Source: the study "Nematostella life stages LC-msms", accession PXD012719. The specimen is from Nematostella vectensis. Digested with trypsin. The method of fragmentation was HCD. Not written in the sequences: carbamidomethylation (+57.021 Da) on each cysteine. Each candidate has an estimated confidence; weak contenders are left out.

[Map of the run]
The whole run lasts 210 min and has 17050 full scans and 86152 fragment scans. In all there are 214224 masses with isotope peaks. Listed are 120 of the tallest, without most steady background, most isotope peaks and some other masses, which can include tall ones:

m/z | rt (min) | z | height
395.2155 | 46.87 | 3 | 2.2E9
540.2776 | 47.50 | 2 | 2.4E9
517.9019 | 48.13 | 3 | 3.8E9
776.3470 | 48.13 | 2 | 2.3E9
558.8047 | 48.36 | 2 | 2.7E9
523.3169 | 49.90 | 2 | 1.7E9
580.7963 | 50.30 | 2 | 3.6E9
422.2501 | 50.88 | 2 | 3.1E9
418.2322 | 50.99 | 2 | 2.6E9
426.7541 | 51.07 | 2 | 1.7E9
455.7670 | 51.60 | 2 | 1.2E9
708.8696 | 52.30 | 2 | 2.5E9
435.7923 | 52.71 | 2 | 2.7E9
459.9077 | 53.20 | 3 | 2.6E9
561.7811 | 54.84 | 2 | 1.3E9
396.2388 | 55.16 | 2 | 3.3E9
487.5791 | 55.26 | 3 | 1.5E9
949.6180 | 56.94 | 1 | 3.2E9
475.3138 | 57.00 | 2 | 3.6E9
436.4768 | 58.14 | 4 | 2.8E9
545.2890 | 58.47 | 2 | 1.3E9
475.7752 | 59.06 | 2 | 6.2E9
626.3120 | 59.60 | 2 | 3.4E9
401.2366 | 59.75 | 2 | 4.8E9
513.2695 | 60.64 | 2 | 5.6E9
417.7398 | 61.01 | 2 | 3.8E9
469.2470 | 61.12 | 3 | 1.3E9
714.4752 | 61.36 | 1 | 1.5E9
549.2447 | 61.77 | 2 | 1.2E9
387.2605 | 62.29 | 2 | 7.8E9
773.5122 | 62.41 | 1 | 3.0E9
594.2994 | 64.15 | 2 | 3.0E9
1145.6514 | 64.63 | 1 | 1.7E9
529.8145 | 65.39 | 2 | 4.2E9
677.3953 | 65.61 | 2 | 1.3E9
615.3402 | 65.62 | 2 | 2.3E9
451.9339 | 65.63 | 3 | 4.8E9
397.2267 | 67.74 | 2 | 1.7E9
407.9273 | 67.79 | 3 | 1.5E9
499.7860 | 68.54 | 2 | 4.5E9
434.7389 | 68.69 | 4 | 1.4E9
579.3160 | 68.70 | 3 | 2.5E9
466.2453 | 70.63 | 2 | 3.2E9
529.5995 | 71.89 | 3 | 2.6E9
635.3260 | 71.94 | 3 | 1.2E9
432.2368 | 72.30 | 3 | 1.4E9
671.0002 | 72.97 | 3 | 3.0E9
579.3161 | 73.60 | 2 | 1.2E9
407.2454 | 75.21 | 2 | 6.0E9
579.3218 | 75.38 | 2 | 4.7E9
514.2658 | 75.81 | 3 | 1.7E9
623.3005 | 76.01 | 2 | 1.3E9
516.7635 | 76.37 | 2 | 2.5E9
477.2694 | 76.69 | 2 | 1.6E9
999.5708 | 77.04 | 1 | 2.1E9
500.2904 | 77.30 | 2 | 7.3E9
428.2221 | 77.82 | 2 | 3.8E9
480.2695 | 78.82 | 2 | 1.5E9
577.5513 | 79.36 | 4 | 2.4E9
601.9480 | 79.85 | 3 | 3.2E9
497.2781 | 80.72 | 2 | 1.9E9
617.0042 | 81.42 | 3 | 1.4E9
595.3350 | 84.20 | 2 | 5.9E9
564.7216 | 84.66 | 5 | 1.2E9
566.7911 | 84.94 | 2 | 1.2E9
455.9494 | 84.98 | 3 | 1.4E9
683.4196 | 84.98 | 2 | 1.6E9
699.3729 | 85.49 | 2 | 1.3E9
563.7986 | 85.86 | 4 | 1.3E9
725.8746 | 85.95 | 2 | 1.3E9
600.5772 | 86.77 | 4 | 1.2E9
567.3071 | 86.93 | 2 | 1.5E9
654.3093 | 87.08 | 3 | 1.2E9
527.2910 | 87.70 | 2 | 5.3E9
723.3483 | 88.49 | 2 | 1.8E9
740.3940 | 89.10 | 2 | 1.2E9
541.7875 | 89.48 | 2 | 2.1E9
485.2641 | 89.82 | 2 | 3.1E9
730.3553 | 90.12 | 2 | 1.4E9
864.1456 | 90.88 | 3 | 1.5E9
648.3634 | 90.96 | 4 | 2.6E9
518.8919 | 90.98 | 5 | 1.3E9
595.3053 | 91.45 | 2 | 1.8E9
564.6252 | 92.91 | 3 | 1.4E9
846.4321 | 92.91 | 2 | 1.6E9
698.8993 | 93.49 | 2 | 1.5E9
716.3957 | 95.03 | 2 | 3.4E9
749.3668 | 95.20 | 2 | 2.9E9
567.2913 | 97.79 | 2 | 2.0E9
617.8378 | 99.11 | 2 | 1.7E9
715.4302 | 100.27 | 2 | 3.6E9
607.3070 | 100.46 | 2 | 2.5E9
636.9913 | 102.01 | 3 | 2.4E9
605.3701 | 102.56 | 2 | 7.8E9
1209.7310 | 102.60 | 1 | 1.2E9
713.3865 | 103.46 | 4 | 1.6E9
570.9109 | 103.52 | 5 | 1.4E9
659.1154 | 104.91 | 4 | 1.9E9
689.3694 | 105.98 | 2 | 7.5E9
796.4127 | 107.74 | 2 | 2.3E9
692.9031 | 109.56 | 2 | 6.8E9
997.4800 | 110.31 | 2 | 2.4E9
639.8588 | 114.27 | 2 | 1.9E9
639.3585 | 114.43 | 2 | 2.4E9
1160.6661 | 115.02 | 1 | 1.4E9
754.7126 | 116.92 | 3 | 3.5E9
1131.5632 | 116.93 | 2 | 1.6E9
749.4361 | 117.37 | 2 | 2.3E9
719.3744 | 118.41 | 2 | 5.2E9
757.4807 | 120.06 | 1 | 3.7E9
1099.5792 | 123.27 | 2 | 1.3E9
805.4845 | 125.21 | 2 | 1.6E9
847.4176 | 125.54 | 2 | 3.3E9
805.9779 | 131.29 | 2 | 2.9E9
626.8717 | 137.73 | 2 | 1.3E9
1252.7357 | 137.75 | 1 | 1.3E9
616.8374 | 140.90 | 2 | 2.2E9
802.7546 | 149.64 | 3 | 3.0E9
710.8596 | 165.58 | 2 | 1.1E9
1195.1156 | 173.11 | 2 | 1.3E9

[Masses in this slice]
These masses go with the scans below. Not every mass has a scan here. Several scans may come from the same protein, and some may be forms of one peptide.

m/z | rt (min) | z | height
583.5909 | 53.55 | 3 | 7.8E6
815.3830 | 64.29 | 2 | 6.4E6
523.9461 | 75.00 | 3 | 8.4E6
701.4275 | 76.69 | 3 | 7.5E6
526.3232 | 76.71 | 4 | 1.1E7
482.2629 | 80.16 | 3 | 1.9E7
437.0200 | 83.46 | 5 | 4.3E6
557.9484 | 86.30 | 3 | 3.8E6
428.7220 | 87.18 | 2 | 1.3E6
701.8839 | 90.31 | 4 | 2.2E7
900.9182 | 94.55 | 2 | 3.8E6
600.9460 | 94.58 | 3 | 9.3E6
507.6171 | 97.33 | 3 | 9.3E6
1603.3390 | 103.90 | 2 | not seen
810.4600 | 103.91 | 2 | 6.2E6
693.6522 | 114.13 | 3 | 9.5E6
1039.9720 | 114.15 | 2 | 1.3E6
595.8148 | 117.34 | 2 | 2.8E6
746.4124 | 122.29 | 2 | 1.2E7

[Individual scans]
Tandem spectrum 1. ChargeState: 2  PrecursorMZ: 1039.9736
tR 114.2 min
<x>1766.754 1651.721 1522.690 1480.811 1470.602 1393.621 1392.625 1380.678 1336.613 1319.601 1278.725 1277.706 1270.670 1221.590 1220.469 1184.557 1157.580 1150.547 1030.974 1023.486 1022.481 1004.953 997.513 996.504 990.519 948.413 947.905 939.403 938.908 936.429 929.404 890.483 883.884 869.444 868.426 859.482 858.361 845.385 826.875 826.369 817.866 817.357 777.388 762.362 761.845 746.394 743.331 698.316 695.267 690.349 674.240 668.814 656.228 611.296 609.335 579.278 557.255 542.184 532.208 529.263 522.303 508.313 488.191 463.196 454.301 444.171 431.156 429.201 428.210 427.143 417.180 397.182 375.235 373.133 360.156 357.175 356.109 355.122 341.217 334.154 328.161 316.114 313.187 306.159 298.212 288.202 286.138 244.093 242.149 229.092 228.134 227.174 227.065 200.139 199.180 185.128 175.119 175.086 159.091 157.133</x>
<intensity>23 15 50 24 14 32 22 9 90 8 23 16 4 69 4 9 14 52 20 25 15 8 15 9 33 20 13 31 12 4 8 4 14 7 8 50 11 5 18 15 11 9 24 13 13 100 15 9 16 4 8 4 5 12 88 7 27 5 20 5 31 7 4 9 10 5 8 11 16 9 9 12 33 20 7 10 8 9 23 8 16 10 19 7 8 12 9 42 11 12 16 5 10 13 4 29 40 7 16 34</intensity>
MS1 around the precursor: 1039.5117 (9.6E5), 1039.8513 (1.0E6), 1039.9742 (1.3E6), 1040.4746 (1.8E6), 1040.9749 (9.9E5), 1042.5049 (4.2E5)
Suggested sequence: ALQDEWDACMLHSFSLR (0.99)
Protein: Pre-mRNA-processing factor 19 (NEMVEDRAFT_v1g199033, A7RLW2)
Fragment assignments:
ion	m/z
y1+	175.119
y2+	288.202
y3+	375.235
y4+	522.303
y5+	609.335
y6+	746.394
y7+	859.482
y8+	990.519
y9+	1150.547
y10+	1221.590
y10++	611.296
y11+	1336.613
y11++	668.814
y12+	1522.690
y12++	761.845
y13+	1651.721
y13++	826.369
y14+	1766.754
y14++	883.884
y15++	947.905
b2+	185.128
b3+	313.187
b4+	428.210
b5+	557.255
b6+	743.331
b7+	858.361
b8+	929.404
b10+	1220.469
b12+	1470.602
y13-H2O++	817.357
y13-NH3++	817.866
y15-H2O++	938.908
y15-NH3++	939.403
a2+	157.133
a5+	529.263
precursor-H2O++	1030.974
internal-LQ	242.149
internal-QD	244.093
internal-QDE-H2O	355.122
internal-LQD	357.175
internal-QDE	373.133
internal-DEW	431.156
immonium W	159.091
y13++ M+1	826.875
y15++ M+1	948.413

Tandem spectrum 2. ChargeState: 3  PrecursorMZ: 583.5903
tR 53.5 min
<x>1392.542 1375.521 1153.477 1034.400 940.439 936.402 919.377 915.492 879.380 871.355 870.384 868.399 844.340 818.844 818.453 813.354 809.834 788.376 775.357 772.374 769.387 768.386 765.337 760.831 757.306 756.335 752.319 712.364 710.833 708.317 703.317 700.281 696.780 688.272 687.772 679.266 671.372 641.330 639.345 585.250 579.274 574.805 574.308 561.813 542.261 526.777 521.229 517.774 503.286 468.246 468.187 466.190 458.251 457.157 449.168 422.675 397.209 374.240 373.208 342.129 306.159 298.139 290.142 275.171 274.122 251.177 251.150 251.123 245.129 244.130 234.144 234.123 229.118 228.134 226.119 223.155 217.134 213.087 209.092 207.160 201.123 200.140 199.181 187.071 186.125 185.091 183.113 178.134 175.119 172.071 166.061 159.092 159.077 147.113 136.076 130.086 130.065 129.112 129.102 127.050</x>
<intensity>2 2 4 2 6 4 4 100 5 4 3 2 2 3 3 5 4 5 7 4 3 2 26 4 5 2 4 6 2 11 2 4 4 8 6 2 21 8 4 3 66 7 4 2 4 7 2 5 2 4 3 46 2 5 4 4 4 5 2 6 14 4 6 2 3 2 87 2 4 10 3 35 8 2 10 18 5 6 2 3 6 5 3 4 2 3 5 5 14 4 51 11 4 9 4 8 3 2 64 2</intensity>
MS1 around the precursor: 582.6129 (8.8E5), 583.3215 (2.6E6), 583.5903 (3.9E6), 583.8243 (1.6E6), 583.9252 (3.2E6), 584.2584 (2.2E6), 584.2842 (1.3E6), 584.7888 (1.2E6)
Suggested sequence: IDKPDEDGNGELCMR (0.99)
Protein: long-chain-fatty-acid--CoA ligase (NEMVEDRAFT_v1g231022, A7SW65)
Fragment assignments:
ion	m/z
y1+	175.119
y2+	306.159
y3+	466.190
y4+	579.274
y4++	290.142
y5+	708.317
y6+	765.337
y7+	879.380
y8+	936.402
y12+	1392.542
y12++	696.780
y13++	760.831
b2+	229.118
b8+	870.384
b10++	521.229
y3-NH3+	449.168
y8-NH3+	919.377
y9-NH3+	1034.400
y12-NH3+	1375.521
y12-H2O++	687.772
y12-NH3++	688.272
y13-NH3++	752.319
y14-NH3++	809.834
a2+	201.123
internal-PDE	342.129
internal-PDED	457.157
immonium R	129.112
Another precursor seems to contribute: IHPFPAEVAGK/2 at m/z 583.32, with y1+ 147.113, b2+ 251.150, y3+ 275.171, y4+ 374.240, y5+ 503.286, y7+ 671.372, y9+ 915.492

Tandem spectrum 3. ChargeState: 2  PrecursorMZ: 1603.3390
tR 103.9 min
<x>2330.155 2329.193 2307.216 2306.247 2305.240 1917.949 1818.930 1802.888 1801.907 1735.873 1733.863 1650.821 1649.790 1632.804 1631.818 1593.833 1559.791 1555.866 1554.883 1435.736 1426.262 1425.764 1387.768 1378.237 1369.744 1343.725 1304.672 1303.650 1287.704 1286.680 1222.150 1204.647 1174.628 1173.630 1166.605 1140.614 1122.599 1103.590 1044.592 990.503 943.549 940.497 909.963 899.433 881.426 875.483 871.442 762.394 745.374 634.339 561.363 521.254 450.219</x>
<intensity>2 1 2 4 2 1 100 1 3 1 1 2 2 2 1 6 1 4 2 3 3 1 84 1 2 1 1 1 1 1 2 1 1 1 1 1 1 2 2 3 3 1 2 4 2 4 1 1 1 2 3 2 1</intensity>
Suggested sequence: NFTQIASHPGLHSASTPGILALDLQLADTSK with an M+2 precursor (0.90)
Protein: Pre-mRNA-processing factor 19 (NEMVEDRAFT_v1g199033, A7RLW2)
Fragment assignments:
ion	m/z
y4+	450.219
y5+	521.254
y6+	634.339
y7+	762.394
y8+	875.483
y9+	990.503
y10+	1103.590
y11+	1174.628
y12+	1287.704
y15+	1554.883
y23+	2305.240
b8+	899.433
b11+	1166.605
b12+	1303.650
b16+	1649.790
b23+	2329.193
y7-NH3+	745.374
b8-H2O+	881.426
b16-H2O+	1631.818
b28-H2O++	1426.262
a8+	871.442
precursor-NH3++	1593.833
y23+ M+1	2306.247

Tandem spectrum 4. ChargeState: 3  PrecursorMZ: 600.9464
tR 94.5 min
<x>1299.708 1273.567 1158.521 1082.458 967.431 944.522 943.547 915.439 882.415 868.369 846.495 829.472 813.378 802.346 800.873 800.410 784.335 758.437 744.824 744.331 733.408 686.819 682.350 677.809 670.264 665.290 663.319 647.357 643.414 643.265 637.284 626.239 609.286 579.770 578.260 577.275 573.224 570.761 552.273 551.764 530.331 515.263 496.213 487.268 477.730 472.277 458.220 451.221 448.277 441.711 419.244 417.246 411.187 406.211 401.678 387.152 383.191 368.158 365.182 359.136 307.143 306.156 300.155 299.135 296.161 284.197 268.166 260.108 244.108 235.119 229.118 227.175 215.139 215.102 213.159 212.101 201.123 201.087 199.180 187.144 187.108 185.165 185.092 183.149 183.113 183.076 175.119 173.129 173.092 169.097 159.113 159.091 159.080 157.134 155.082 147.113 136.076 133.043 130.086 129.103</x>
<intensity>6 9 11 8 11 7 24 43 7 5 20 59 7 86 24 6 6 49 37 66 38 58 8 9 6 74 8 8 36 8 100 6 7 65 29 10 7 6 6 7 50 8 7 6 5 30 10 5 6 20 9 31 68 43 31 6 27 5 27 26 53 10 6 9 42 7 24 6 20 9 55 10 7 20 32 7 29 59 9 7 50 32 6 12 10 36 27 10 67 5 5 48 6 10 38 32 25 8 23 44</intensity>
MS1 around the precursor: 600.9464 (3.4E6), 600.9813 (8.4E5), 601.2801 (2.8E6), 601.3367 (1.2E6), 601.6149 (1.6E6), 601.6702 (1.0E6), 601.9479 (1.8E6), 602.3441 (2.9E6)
Suggested sequence: EALDVDGWLHSGDVCK (0.99)
Protein: long-chain-fatty-acid--CoA ligase (NEMVEDRAFT_v1g231022, A7SW65)
Fragment assignments:
ion	m/z
y1+	147.113
y2+	307.143
y3+	406.211
y5+	578.260
y6+	665.290
y7+	802.346
y7++	401.678
y8+	915.439
y8++	458.220
y10++	579.770
y11+	1273.567
y11++	637.284
y12++	686.819
y13++	744.331
y14++	800.873
b2+	201.087
y1-H2O+	129.103
y1-NH3+	130.086
y7-H2O+	784.335
y10-H2O++	570.761
y12-H2O++	677.809
b2-H2O+	183.076
b3-H2O+	296.161
b4-H2O+	411.187
a2+	173.092
internal-DV-CO	187.108
internal-LD-CO	201.123
internal-DV	215.102
internal-LD	229.118
internal-GW	244.108
internal-VC	260.108
internal-ALD	300.155
internal-DGW	359.136
internal-DVDG	387.152
immonium C(cam)	133.043
immonium W	159.091

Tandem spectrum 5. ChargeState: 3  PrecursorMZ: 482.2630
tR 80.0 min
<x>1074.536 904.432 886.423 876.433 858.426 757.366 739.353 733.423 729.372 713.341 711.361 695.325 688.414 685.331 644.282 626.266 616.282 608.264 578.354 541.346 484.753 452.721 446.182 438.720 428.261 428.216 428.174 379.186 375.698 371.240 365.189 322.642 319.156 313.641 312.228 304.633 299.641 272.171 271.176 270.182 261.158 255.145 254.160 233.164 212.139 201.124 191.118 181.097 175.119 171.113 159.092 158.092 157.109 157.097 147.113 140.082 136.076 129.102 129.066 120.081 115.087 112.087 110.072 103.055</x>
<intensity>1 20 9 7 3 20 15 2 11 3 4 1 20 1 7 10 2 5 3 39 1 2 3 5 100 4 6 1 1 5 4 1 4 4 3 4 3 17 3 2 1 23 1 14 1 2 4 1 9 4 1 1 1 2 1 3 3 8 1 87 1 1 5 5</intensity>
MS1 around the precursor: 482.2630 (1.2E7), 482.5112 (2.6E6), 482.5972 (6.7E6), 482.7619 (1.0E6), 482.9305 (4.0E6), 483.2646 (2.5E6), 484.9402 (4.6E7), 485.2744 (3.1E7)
Suggested sequence: ECRPTLFLGVPR (0.99)
Protein: long-chain-fatty-acid--CoA ligase (NEMVEDRAFT_v1g231022, A7SW65)
Fragment assignments:
ion	m/z
y1+	175.119
y2+	272.171
y3+	371.240
y4+	428.261
y5+	541.346
y5++	271.176
y6+	688.414
y10++	578.354
b3+	446.182
b5+	644.282
b5++	322.642
b6+	757.366
b6++	379.186
b7+	904.432
b7++	452.721
b9+	1074.536
y1-H2O+	157.109
y1-NH3+	158.092
y2-H2O+	254.160
y2-NH3+	255.145
b3-H2O+	428.174
b5-H2O+	626.266
b5-H2O++	313.641
b6-H2O+	739.353
b7-H2O+	886.423
a6+	729.372
internal-GV-CO	129.102
internal-GV	157.097
internal-LG	171.113
internal-LF-CO	233.164
internal-LF	261.158
internal-LGV	270.182
immonium R-NH3	112.087
immonium F	120.081

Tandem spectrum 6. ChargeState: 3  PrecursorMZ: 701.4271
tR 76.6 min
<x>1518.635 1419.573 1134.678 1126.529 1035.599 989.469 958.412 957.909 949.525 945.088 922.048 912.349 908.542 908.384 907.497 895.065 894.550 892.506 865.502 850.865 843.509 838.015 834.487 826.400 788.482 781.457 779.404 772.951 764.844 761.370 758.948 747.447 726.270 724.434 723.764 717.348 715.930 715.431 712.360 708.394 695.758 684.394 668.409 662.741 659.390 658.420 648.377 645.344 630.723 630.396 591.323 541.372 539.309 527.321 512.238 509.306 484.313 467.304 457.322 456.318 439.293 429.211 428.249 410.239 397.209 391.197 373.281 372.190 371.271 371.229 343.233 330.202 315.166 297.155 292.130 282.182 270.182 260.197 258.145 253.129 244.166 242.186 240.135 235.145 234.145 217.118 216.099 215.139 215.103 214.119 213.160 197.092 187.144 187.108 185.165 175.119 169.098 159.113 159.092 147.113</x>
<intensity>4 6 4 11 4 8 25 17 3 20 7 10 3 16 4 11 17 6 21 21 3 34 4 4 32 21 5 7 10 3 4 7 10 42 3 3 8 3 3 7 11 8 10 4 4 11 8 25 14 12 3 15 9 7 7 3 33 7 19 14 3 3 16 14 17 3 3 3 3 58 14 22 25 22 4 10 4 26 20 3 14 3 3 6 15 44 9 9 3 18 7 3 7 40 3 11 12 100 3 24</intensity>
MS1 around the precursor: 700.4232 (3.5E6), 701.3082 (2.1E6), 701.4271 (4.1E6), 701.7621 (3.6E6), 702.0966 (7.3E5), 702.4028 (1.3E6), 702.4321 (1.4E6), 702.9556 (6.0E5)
Suggested sequence: VNTLVKPRPPSATSIPAILK (0.90)
Protein: Pre-mRNA-processing factor 19 (NEMVEDRAFT_v1g199033, A7RLW2)
Fragment assignments:
ion	m/z
y1+	147.113
y2+	260.197
y3+	373.281
y3++	187.144
y5+	541.372
y14++	724.434
y15++	788.482
y16++	838.015
y17++	894.550
y18++	945.088
y19+++	668.409
b2+	214.119
b3+	315.166
b4+	428.249
b5+	527.321
b15++	781.457
b17++	865.502
b18++	922.048
y2-H2O+	242.186
y14-H2O++	715.431
b2-NH3+	197.092
b3-H2O+	297.155
b4-H2O+	410.239
b5-H2O+	509.306
b15-NH3++	772.951
precursor-NH3+++	695.758
internal-IPA	282.182

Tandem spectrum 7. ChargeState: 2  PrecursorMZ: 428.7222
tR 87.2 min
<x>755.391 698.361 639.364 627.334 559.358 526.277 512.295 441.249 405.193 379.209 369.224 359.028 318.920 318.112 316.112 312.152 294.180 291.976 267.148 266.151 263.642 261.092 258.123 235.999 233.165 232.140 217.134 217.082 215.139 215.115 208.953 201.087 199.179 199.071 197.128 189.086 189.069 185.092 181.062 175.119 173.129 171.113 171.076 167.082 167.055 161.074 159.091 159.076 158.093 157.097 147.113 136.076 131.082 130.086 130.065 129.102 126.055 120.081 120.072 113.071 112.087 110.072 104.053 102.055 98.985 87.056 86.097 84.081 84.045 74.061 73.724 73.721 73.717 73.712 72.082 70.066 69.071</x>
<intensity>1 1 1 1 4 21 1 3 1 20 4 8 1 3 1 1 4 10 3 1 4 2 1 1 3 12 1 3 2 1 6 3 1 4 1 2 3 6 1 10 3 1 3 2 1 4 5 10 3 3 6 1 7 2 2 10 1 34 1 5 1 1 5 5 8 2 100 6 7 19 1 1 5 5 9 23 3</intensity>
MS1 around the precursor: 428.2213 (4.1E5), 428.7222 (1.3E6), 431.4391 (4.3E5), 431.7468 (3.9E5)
Suggested sequence: TGAWFFK (0.99)
Protein: Rabphilin (NEMVEDRAFT_v1g102493, A7S354)
Fragment assignments:
ion	m/z
y1+	147.113
y2+	294.180
y3+	441.249
y4+	627.334
y5+	698.361
y6+	755.391
b2+	159.076
y1-H2O+	129.102
y1-NH3+	130.086
a1+	74.061
a2+	131.082
internal-AWF	405.193
immonium K-NH3	84.081
immonium F	120.081
immonium W	159.091

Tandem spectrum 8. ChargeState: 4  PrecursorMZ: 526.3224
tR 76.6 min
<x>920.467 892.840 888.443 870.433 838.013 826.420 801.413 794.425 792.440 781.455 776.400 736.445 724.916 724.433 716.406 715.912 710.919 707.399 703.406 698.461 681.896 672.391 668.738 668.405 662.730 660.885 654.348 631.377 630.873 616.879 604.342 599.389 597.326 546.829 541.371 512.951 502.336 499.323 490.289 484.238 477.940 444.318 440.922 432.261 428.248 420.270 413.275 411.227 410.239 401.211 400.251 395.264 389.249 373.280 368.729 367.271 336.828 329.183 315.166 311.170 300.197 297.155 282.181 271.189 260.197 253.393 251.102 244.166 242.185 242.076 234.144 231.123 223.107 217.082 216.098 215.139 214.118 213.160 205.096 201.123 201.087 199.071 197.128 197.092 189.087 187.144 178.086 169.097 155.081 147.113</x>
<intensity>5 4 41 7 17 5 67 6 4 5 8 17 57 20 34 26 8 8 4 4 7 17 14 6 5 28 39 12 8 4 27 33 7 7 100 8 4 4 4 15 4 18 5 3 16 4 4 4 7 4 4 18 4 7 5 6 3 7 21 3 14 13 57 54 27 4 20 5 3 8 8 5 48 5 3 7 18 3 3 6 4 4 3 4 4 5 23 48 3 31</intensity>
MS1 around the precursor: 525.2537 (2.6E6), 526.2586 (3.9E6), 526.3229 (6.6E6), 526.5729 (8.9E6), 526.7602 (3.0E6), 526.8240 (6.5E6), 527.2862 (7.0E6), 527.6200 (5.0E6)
The same neutral mass as scan 6, in a different charge state and at about the same time. Shared peaks include scan 6's y1+, y2+, y3+, y3++, y5+, y14++, y16++ and y19+++.
Suggested sequence: VNTLVKPRPPSATSIPAILK (0.99)
Protein: Pre-mRNA-processing factor 19 (NEMVEDRAFT_v1g199033, A7RLW2)
Fragment assignments:
ion	m/z
y1+	147.113
y2+	260.197
y3+	373.280
y3++	187.144
y4+	444.318
y5+	541.371
y5++	271.189
y14++	724.433
y16++	838.013
y19+++	668.405
b2+	214.118
b3+	315.166
b4+	428.248
b12++	630.873
b14++	724.916
b15++	781.455
y2-H2O+	242.185
b2-NH3+	197.092
b3-H2O+	297.155
b4-H2O+	410.239
b4-NH3+	411.227
b13-H2O++	672.391
b14-H2O++	715.912
b14-NH3++	716.406
internal-PA	169.097
internal-TS	189.087
internal-TL-H2O	197.128
internal-SI	201.123
internal-LV	213.160
internal-TL	215.139
internal-NT	216.098
internal-IPA	282.181
internal-NTL-H2O	311.170
internal-NTL	329.183
internal-IPAI	395.264
y19+++ M+1	668.738

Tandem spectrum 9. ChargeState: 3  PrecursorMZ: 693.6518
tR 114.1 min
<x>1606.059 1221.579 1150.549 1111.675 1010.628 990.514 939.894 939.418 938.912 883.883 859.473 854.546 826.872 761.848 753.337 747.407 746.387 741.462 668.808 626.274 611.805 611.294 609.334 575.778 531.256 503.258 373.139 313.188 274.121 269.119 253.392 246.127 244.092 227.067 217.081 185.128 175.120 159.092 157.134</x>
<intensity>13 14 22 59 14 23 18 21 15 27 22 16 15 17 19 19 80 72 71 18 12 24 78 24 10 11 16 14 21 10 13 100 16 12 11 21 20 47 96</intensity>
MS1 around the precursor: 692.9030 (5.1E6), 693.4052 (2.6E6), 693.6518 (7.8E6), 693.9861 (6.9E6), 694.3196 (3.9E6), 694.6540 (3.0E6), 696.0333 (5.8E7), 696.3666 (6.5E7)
The same neutral mass as scan 1, at another charge and at about the same time. The peaks in common include that scan's y7+, y8+, y9+, y10+, y10++, y11++, y12++ and y14++.
Suggested sequence: ALQDEWDACMLHSFSLR (0.99)
Protein: Pre-mRNA-processing factor 19 (NEMVEDRAFT_v1g199033, A7RLW2)
Fragment assignments:
ion	m/z
y1+	175.120
y5+	609.334
y6+	746.387
y7+	859.473
y8+	990.514
y9+	1150.549
y9++	575.778
y10+	1221.579
y10++	611.294
y11++	668.808
y12++	761.848
y14++	883.883
b2+	185.128
b3+	313.188
y12-NH3++	753.337
y15-H2O++	938.912
a2+	157.134
internal-QD	244.092
immonium W	159.092
y15-H2O++ M+1	939.418

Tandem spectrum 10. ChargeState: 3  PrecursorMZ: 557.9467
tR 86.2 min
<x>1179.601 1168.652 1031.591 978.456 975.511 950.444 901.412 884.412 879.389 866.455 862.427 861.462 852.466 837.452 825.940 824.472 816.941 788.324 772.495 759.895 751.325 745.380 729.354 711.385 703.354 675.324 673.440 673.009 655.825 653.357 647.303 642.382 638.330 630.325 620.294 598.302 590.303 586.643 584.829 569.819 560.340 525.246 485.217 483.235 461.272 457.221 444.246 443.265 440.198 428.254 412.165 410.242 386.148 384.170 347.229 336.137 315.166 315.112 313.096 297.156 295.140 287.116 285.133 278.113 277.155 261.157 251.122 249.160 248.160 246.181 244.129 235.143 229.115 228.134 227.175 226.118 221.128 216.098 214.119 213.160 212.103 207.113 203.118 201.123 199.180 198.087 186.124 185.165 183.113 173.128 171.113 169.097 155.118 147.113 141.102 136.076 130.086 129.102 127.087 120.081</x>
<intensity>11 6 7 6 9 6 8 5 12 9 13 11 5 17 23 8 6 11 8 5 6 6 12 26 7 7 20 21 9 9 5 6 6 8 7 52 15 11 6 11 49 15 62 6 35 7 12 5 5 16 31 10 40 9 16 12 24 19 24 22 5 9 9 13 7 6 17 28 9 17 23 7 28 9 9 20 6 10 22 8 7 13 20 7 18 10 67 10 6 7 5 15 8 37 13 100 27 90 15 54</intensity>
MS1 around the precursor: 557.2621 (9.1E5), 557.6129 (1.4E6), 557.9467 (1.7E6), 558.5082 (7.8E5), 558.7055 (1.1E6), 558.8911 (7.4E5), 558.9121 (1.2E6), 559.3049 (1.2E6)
Suggested sequence: NVFMGFLNNEEKTK with an M+1 precursor (0.90)
Protein: long-chain-fatty-acid--CoA ligase (NEMVEDRAFT_v1g231022, A7SW65)
Fragment assignments:
ion	m/z
y1+	147.113
y2+	248.160
y7+	862.427
y8+	975.511
y10+	1179.601
y10++	590.303
y11++	655.825
y12++	729.354
b2+	214.119
y1-H2O+	129.102
y1-NH3+	130.086
a2+	186.124
immonium F	120.081

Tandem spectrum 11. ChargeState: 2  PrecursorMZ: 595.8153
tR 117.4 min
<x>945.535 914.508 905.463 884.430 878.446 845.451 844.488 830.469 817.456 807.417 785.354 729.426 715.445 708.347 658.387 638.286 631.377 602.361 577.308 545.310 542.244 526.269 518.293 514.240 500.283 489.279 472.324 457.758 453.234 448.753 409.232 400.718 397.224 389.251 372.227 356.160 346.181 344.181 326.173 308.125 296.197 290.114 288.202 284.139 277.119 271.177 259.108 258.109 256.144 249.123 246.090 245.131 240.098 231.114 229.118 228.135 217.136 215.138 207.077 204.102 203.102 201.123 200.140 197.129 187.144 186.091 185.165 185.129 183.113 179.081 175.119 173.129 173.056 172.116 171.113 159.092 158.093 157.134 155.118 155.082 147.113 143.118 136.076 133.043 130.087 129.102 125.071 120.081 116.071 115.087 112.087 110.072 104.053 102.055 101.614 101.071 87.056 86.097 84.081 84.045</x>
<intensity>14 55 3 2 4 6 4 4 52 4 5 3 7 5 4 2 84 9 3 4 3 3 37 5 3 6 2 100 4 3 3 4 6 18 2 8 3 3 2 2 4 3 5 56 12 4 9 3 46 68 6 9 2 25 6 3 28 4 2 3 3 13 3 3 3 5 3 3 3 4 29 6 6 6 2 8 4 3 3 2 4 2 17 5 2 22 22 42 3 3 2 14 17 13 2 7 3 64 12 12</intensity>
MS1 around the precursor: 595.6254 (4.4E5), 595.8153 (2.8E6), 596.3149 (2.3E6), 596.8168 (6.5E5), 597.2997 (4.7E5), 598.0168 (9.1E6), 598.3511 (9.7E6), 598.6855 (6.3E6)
Suggested sequence: EFPWLETLR (0.99)
Protein: Protein DPCD (NEMVEDRAFT_v1g107661, A7S7K7)
Fragment assignments:
ion	m/z
y1+	175.119
y2+	288.202
y3+	389.251
y4+	518.293
y5+	631.377
y6+	817.456
y6++	409.232
y7+	914.508
y7++	457.758
b2+	277.119
y1-NH3+	158.093
y2-NH3+	271.177
y3-NH3+	372.227
y4-H2O+	500.283
y6-NH3++	400.718
y7-H2O++	448.753
b2-H2O+	259.108
b3-H2O+	356.160
b4-H2O+	542.244
a1+	102.055
a2+	249.123
internal-TL-CO	187.144
internal-TL-H2O	197.129
internal-TL	215.138
internal-PW-CO	256.144
internal-PW	284.139
internal-LET-H2O	326.173
internal-LET	344.181
internal-PWL	397.224
internal-PWLE	526.269
immonium E-H2O	84.045
immonium L/I	86.097
immonium R-NH3	112.087
immonium F	120.081
immonium W	159.092

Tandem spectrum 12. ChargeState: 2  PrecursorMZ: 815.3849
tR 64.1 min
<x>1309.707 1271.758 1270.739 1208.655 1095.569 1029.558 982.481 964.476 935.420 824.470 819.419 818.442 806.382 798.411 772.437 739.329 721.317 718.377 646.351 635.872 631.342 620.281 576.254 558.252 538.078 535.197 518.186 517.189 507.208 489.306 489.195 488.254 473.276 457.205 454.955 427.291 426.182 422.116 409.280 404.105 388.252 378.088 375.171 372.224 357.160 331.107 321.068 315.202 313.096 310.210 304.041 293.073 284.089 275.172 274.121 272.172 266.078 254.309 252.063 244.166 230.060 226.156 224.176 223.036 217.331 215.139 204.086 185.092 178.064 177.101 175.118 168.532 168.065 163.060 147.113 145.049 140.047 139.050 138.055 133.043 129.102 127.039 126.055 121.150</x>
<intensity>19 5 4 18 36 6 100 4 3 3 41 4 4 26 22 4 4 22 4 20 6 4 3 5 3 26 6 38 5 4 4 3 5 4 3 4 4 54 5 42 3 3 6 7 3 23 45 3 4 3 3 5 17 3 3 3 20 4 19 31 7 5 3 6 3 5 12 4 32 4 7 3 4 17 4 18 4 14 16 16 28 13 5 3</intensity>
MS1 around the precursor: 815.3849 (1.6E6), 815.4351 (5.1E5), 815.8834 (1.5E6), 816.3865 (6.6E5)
Suggested sequence: CCTLIYTSGTTGAPK (0.99)
Protein: long-chain-fatty-acid--CoA ligase (NEMVEDRAFT_v1g231022, A7SW65)
Fragment assignments:
ion	m/z
y1+	147.113
y2+	244.166
y3+	315.202
y4+	372.224
y5+	473.276
y7+	631.342
y8+	718.377
y9+	819.419
y10+	982.481
y11+	1095.569
y12+	1208.655
y13+	1309.707
b2+	321.068
b3+	422.116
b4+	535.197
y1-H2O+	129.102
y2-H2O+	226.156
y10-H2O+	964.476
y13-H2O++	646.351
b3-H2O+	404.105
b4-H2O+	517.189
a1+	133.043
a2+	293.073
a4+	507.208
precursor-H2O++	806.382
internal-TL	215.139
internal-CTL-H2O	357.160
internal-CTL	375.171
internal-CTLI	488.254

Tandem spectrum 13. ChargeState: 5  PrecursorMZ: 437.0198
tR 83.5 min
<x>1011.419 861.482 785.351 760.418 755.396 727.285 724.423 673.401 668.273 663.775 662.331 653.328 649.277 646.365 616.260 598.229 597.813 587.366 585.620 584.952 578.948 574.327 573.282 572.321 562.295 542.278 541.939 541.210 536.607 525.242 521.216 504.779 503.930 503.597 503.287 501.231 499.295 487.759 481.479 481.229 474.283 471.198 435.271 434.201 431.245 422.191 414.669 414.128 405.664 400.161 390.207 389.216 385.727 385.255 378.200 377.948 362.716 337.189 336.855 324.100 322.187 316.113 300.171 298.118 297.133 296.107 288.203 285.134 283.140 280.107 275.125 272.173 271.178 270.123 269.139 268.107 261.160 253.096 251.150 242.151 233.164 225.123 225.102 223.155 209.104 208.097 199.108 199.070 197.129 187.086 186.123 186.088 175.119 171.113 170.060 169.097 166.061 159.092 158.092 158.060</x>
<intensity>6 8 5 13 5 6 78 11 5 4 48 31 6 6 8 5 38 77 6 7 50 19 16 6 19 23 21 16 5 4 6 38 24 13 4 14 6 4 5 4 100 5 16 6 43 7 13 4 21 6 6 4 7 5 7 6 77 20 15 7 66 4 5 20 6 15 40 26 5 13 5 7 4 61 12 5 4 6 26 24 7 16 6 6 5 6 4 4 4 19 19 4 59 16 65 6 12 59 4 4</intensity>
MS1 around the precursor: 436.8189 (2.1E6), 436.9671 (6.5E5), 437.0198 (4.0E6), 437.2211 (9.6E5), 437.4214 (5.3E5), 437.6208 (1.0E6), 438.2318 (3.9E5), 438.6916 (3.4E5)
Suggested sequence: no peptide assigned

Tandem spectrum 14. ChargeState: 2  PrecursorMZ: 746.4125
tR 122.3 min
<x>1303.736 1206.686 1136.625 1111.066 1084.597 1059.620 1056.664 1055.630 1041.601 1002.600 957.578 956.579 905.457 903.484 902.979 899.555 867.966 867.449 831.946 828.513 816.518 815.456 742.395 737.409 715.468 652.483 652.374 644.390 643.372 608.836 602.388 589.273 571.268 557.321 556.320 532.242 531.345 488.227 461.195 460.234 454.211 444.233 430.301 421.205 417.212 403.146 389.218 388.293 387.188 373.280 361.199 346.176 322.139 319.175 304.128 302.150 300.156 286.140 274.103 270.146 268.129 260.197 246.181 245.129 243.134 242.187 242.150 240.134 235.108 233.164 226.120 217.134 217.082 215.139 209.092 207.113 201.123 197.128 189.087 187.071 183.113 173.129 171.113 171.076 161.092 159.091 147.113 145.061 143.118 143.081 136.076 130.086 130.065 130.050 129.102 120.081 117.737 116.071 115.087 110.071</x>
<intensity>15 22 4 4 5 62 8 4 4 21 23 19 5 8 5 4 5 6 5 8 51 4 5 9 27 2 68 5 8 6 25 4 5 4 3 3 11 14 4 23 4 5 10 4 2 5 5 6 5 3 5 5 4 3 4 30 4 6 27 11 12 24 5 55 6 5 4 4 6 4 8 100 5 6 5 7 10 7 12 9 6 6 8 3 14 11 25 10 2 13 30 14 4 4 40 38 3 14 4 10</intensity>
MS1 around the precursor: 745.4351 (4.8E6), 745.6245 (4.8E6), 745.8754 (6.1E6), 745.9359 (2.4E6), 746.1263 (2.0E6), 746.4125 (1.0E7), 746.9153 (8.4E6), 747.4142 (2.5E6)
Suggested sequence: STPFGWTIATGILK (0.99)
Protein: long-chain-fatty-acid--CoA ligase (NEMVEDRAFT_v1g231022, A7SW65)
Fragment assignments:
ion	m/z
y1+	147.113
y2+	260.197
y3+	373.280
y4+	430.301
y5+	531.345
y6+	602.388
y7+	715.468
y8+	816.518
y9+	1002.600
y10+	1059.620
y11+	1206.686
y12+	1303.736
y12++	652.374
b2+	189.087
b3+	286.140
y1-H2O+	129.102
y1-NH3+	130.086
y2-H2O+	242.187
y10-H2O+	1041.601
y12-H2O++	643.372
b2-H2O+	171.076
b3-H2O+	268.129
a2+	161.092
precursor-H2O++	737.409
internal-GI-CO	143.118
internal-GI	171.113
internal-TI-H2O	197.128
internal-TI	215.139
internal-PF-CO	217.134
internal-PF	245.129
internal-PFG	302.150
internal-TPF	346.176
internal-PFGW	488.227
internal-PFGWT	589.273
immonium F	120.081
immonium W	159.091

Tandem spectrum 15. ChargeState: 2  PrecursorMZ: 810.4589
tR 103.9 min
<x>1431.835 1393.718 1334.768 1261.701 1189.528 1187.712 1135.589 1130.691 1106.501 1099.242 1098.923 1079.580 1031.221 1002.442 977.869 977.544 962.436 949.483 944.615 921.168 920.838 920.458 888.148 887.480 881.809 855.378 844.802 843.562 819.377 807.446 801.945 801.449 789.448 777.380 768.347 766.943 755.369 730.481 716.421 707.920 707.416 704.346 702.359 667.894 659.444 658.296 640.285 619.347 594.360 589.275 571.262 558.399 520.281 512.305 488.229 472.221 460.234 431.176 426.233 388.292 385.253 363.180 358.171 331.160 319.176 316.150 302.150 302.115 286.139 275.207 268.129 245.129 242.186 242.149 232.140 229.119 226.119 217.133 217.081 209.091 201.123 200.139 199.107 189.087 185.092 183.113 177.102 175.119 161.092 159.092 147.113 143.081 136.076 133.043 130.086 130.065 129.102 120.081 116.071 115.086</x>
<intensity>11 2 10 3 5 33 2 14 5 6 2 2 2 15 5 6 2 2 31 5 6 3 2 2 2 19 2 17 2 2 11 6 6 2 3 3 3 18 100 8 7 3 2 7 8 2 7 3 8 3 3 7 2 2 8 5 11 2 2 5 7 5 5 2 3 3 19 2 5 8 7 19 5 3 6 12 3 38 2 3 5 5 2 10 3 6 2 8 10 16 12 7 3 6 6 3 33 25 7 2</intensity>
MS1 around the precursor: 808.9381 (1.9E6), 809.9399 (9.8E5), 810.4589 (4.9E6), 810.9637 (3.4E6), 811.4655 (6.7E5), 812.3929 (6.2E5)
Relative to scan 14, this peptide measures about 128.09 Da heavier. Recurring here: that scan's b2+, b3+ and y1+. Moved by the same mass: scan 14's y2+ to 388.292 (y3+ here), y4+ to 558.399 (y5+ here), y5+ to 659.444 (y6+ here), y6+ to 730.481 (y7+ here), y7+ to 843.562 (y8+ here).
Suggested sequence: STPFGWTIATGILKK (0.99)
Protein: long-chain-fatty-acid--CoA ligase (NEMVEDRAFT_v1g231022, A7SW65)
Fragment assignments:
ion	m/z
y1+	147.113
y2+	275.207
y3+	388.292
y5+	558.399
y6+	659.444
y7+	730.481
y8+	843.562
y9+	944.615
y10+	1130.691
y11+	1187.712
y11++	594.360
y12++	667.894
y13+	1431.835
y13++	716.421
y14++	766.943
b2+	189.087
b3+	286.139
y1-H2O+	129.102
y1-NH3+	130.086
y13-H2O++	707.416
b3-H2O+	268.129
b5-H2O+	472.221
b6-H2O+	658.296
a2+	161.092
precursor-H2O++	801.449
precursor-NH3++	801.945
internal-TP	199.107
internal-PF-CO	217.133
internal-LK	242.186
internal-PF	245.129
internal-PFG	302.150
internal-PFGW	488.229
internal-PFGWT	589.275
internal-PFGWTI	702.359
immonium F	120.081
immonium W	159.092
y13-H2O++ M+1	707.920

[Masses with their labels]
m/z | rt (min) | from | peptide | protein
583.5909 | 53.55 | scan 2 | IDKPDEDGNGELCMR | long-chain-fatty-acid--CoA ligase (A7SW65)
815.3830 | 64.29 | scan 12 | CCTLIYTSGTTGAPK | long-chain-fatty-acid--CoA ligase (A7SW65)
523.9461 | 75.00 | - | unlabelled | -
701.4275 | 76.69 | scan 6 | VNTLVKPRPPSATSIPAILK | Pre-mRNA-processing factor 19 (A7RLW2)
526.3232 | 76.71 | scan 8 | VNTLVKPRPPSATSIPAILK | Pre-mRNA-processing factor 19 (A7RLW2)
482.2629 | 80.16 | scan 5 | ECRPTLFLGVPR | long-chain-fatty-acid--CoA ligase (A7SW65)
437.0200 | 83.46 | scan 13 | unlabelled | -
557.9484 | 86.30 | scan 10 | NVFMGFLNNEEKTK with an M+1 precursor | long-chain-fatty-acid--CoA ligase (A7SW65)
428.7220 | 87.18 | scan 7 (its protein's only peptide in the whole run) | TGAWFFK | Rabphilin (A7S354) (rests on one peptide)
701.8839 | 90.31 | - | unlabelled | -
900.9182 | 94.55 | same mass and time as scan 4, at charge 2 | EALDVDGWLHSGDVCK | long-chain-fatty-acid--CoA ligase (A7SW65)
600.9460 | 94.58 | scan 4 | EALDVDGWLHSGDVCK | long-chain-fatty-acid--CoA ligase (A7SW65)
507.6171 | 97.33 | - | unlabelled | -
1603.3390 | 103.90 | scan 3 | NFTQIASHPGLHSASTPGILALDLQLADTSK with an M+2 precursor | Pre-mRNA-processing factor 19 (A7RLW2)
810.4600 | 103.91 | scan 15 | STPFGWTIATGILKK | long-chain-fatty-acid--CoA ligase (A7SW65)
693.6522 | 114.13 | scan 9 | ALQDEWDACMLHSFSLR | Pre-mRNA-processing factor 19 (A7RLW2)
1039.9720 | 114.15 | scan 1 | ALQDEWDACMLHSFSLR | Pre-mRNA-processing factor 19 (A7RLW2)
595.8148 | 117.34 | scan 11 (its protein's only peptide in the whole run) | EFPWLETLR | Protein DPCD (A7S7K7) (rests on one peptide)
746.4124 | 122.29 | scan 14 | STPFGWTIATGILK | long-chain-fatty-acid--CoA ligase (A7SW65)

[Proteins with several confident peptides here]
- Scans 1, 3, 6, 8 and 9: 3 peptides of Pre-mRNA-processing factor 19 (NEMVEDRAFT_v1g199033, A7RLW2). These scans cover residues 57-93 and 209-239 of its 508 residues.
- Scans 2, 4, 5, 10, 12, 14 and 15: 7 peptides of long-chain-fatty-acid--CoA ligase (NEMVEDRAFT_v1g231022, A7SW65). These scans cover residues 140-154, 227-238, 281-295, 367-381 and 384-413 of its 555 residues.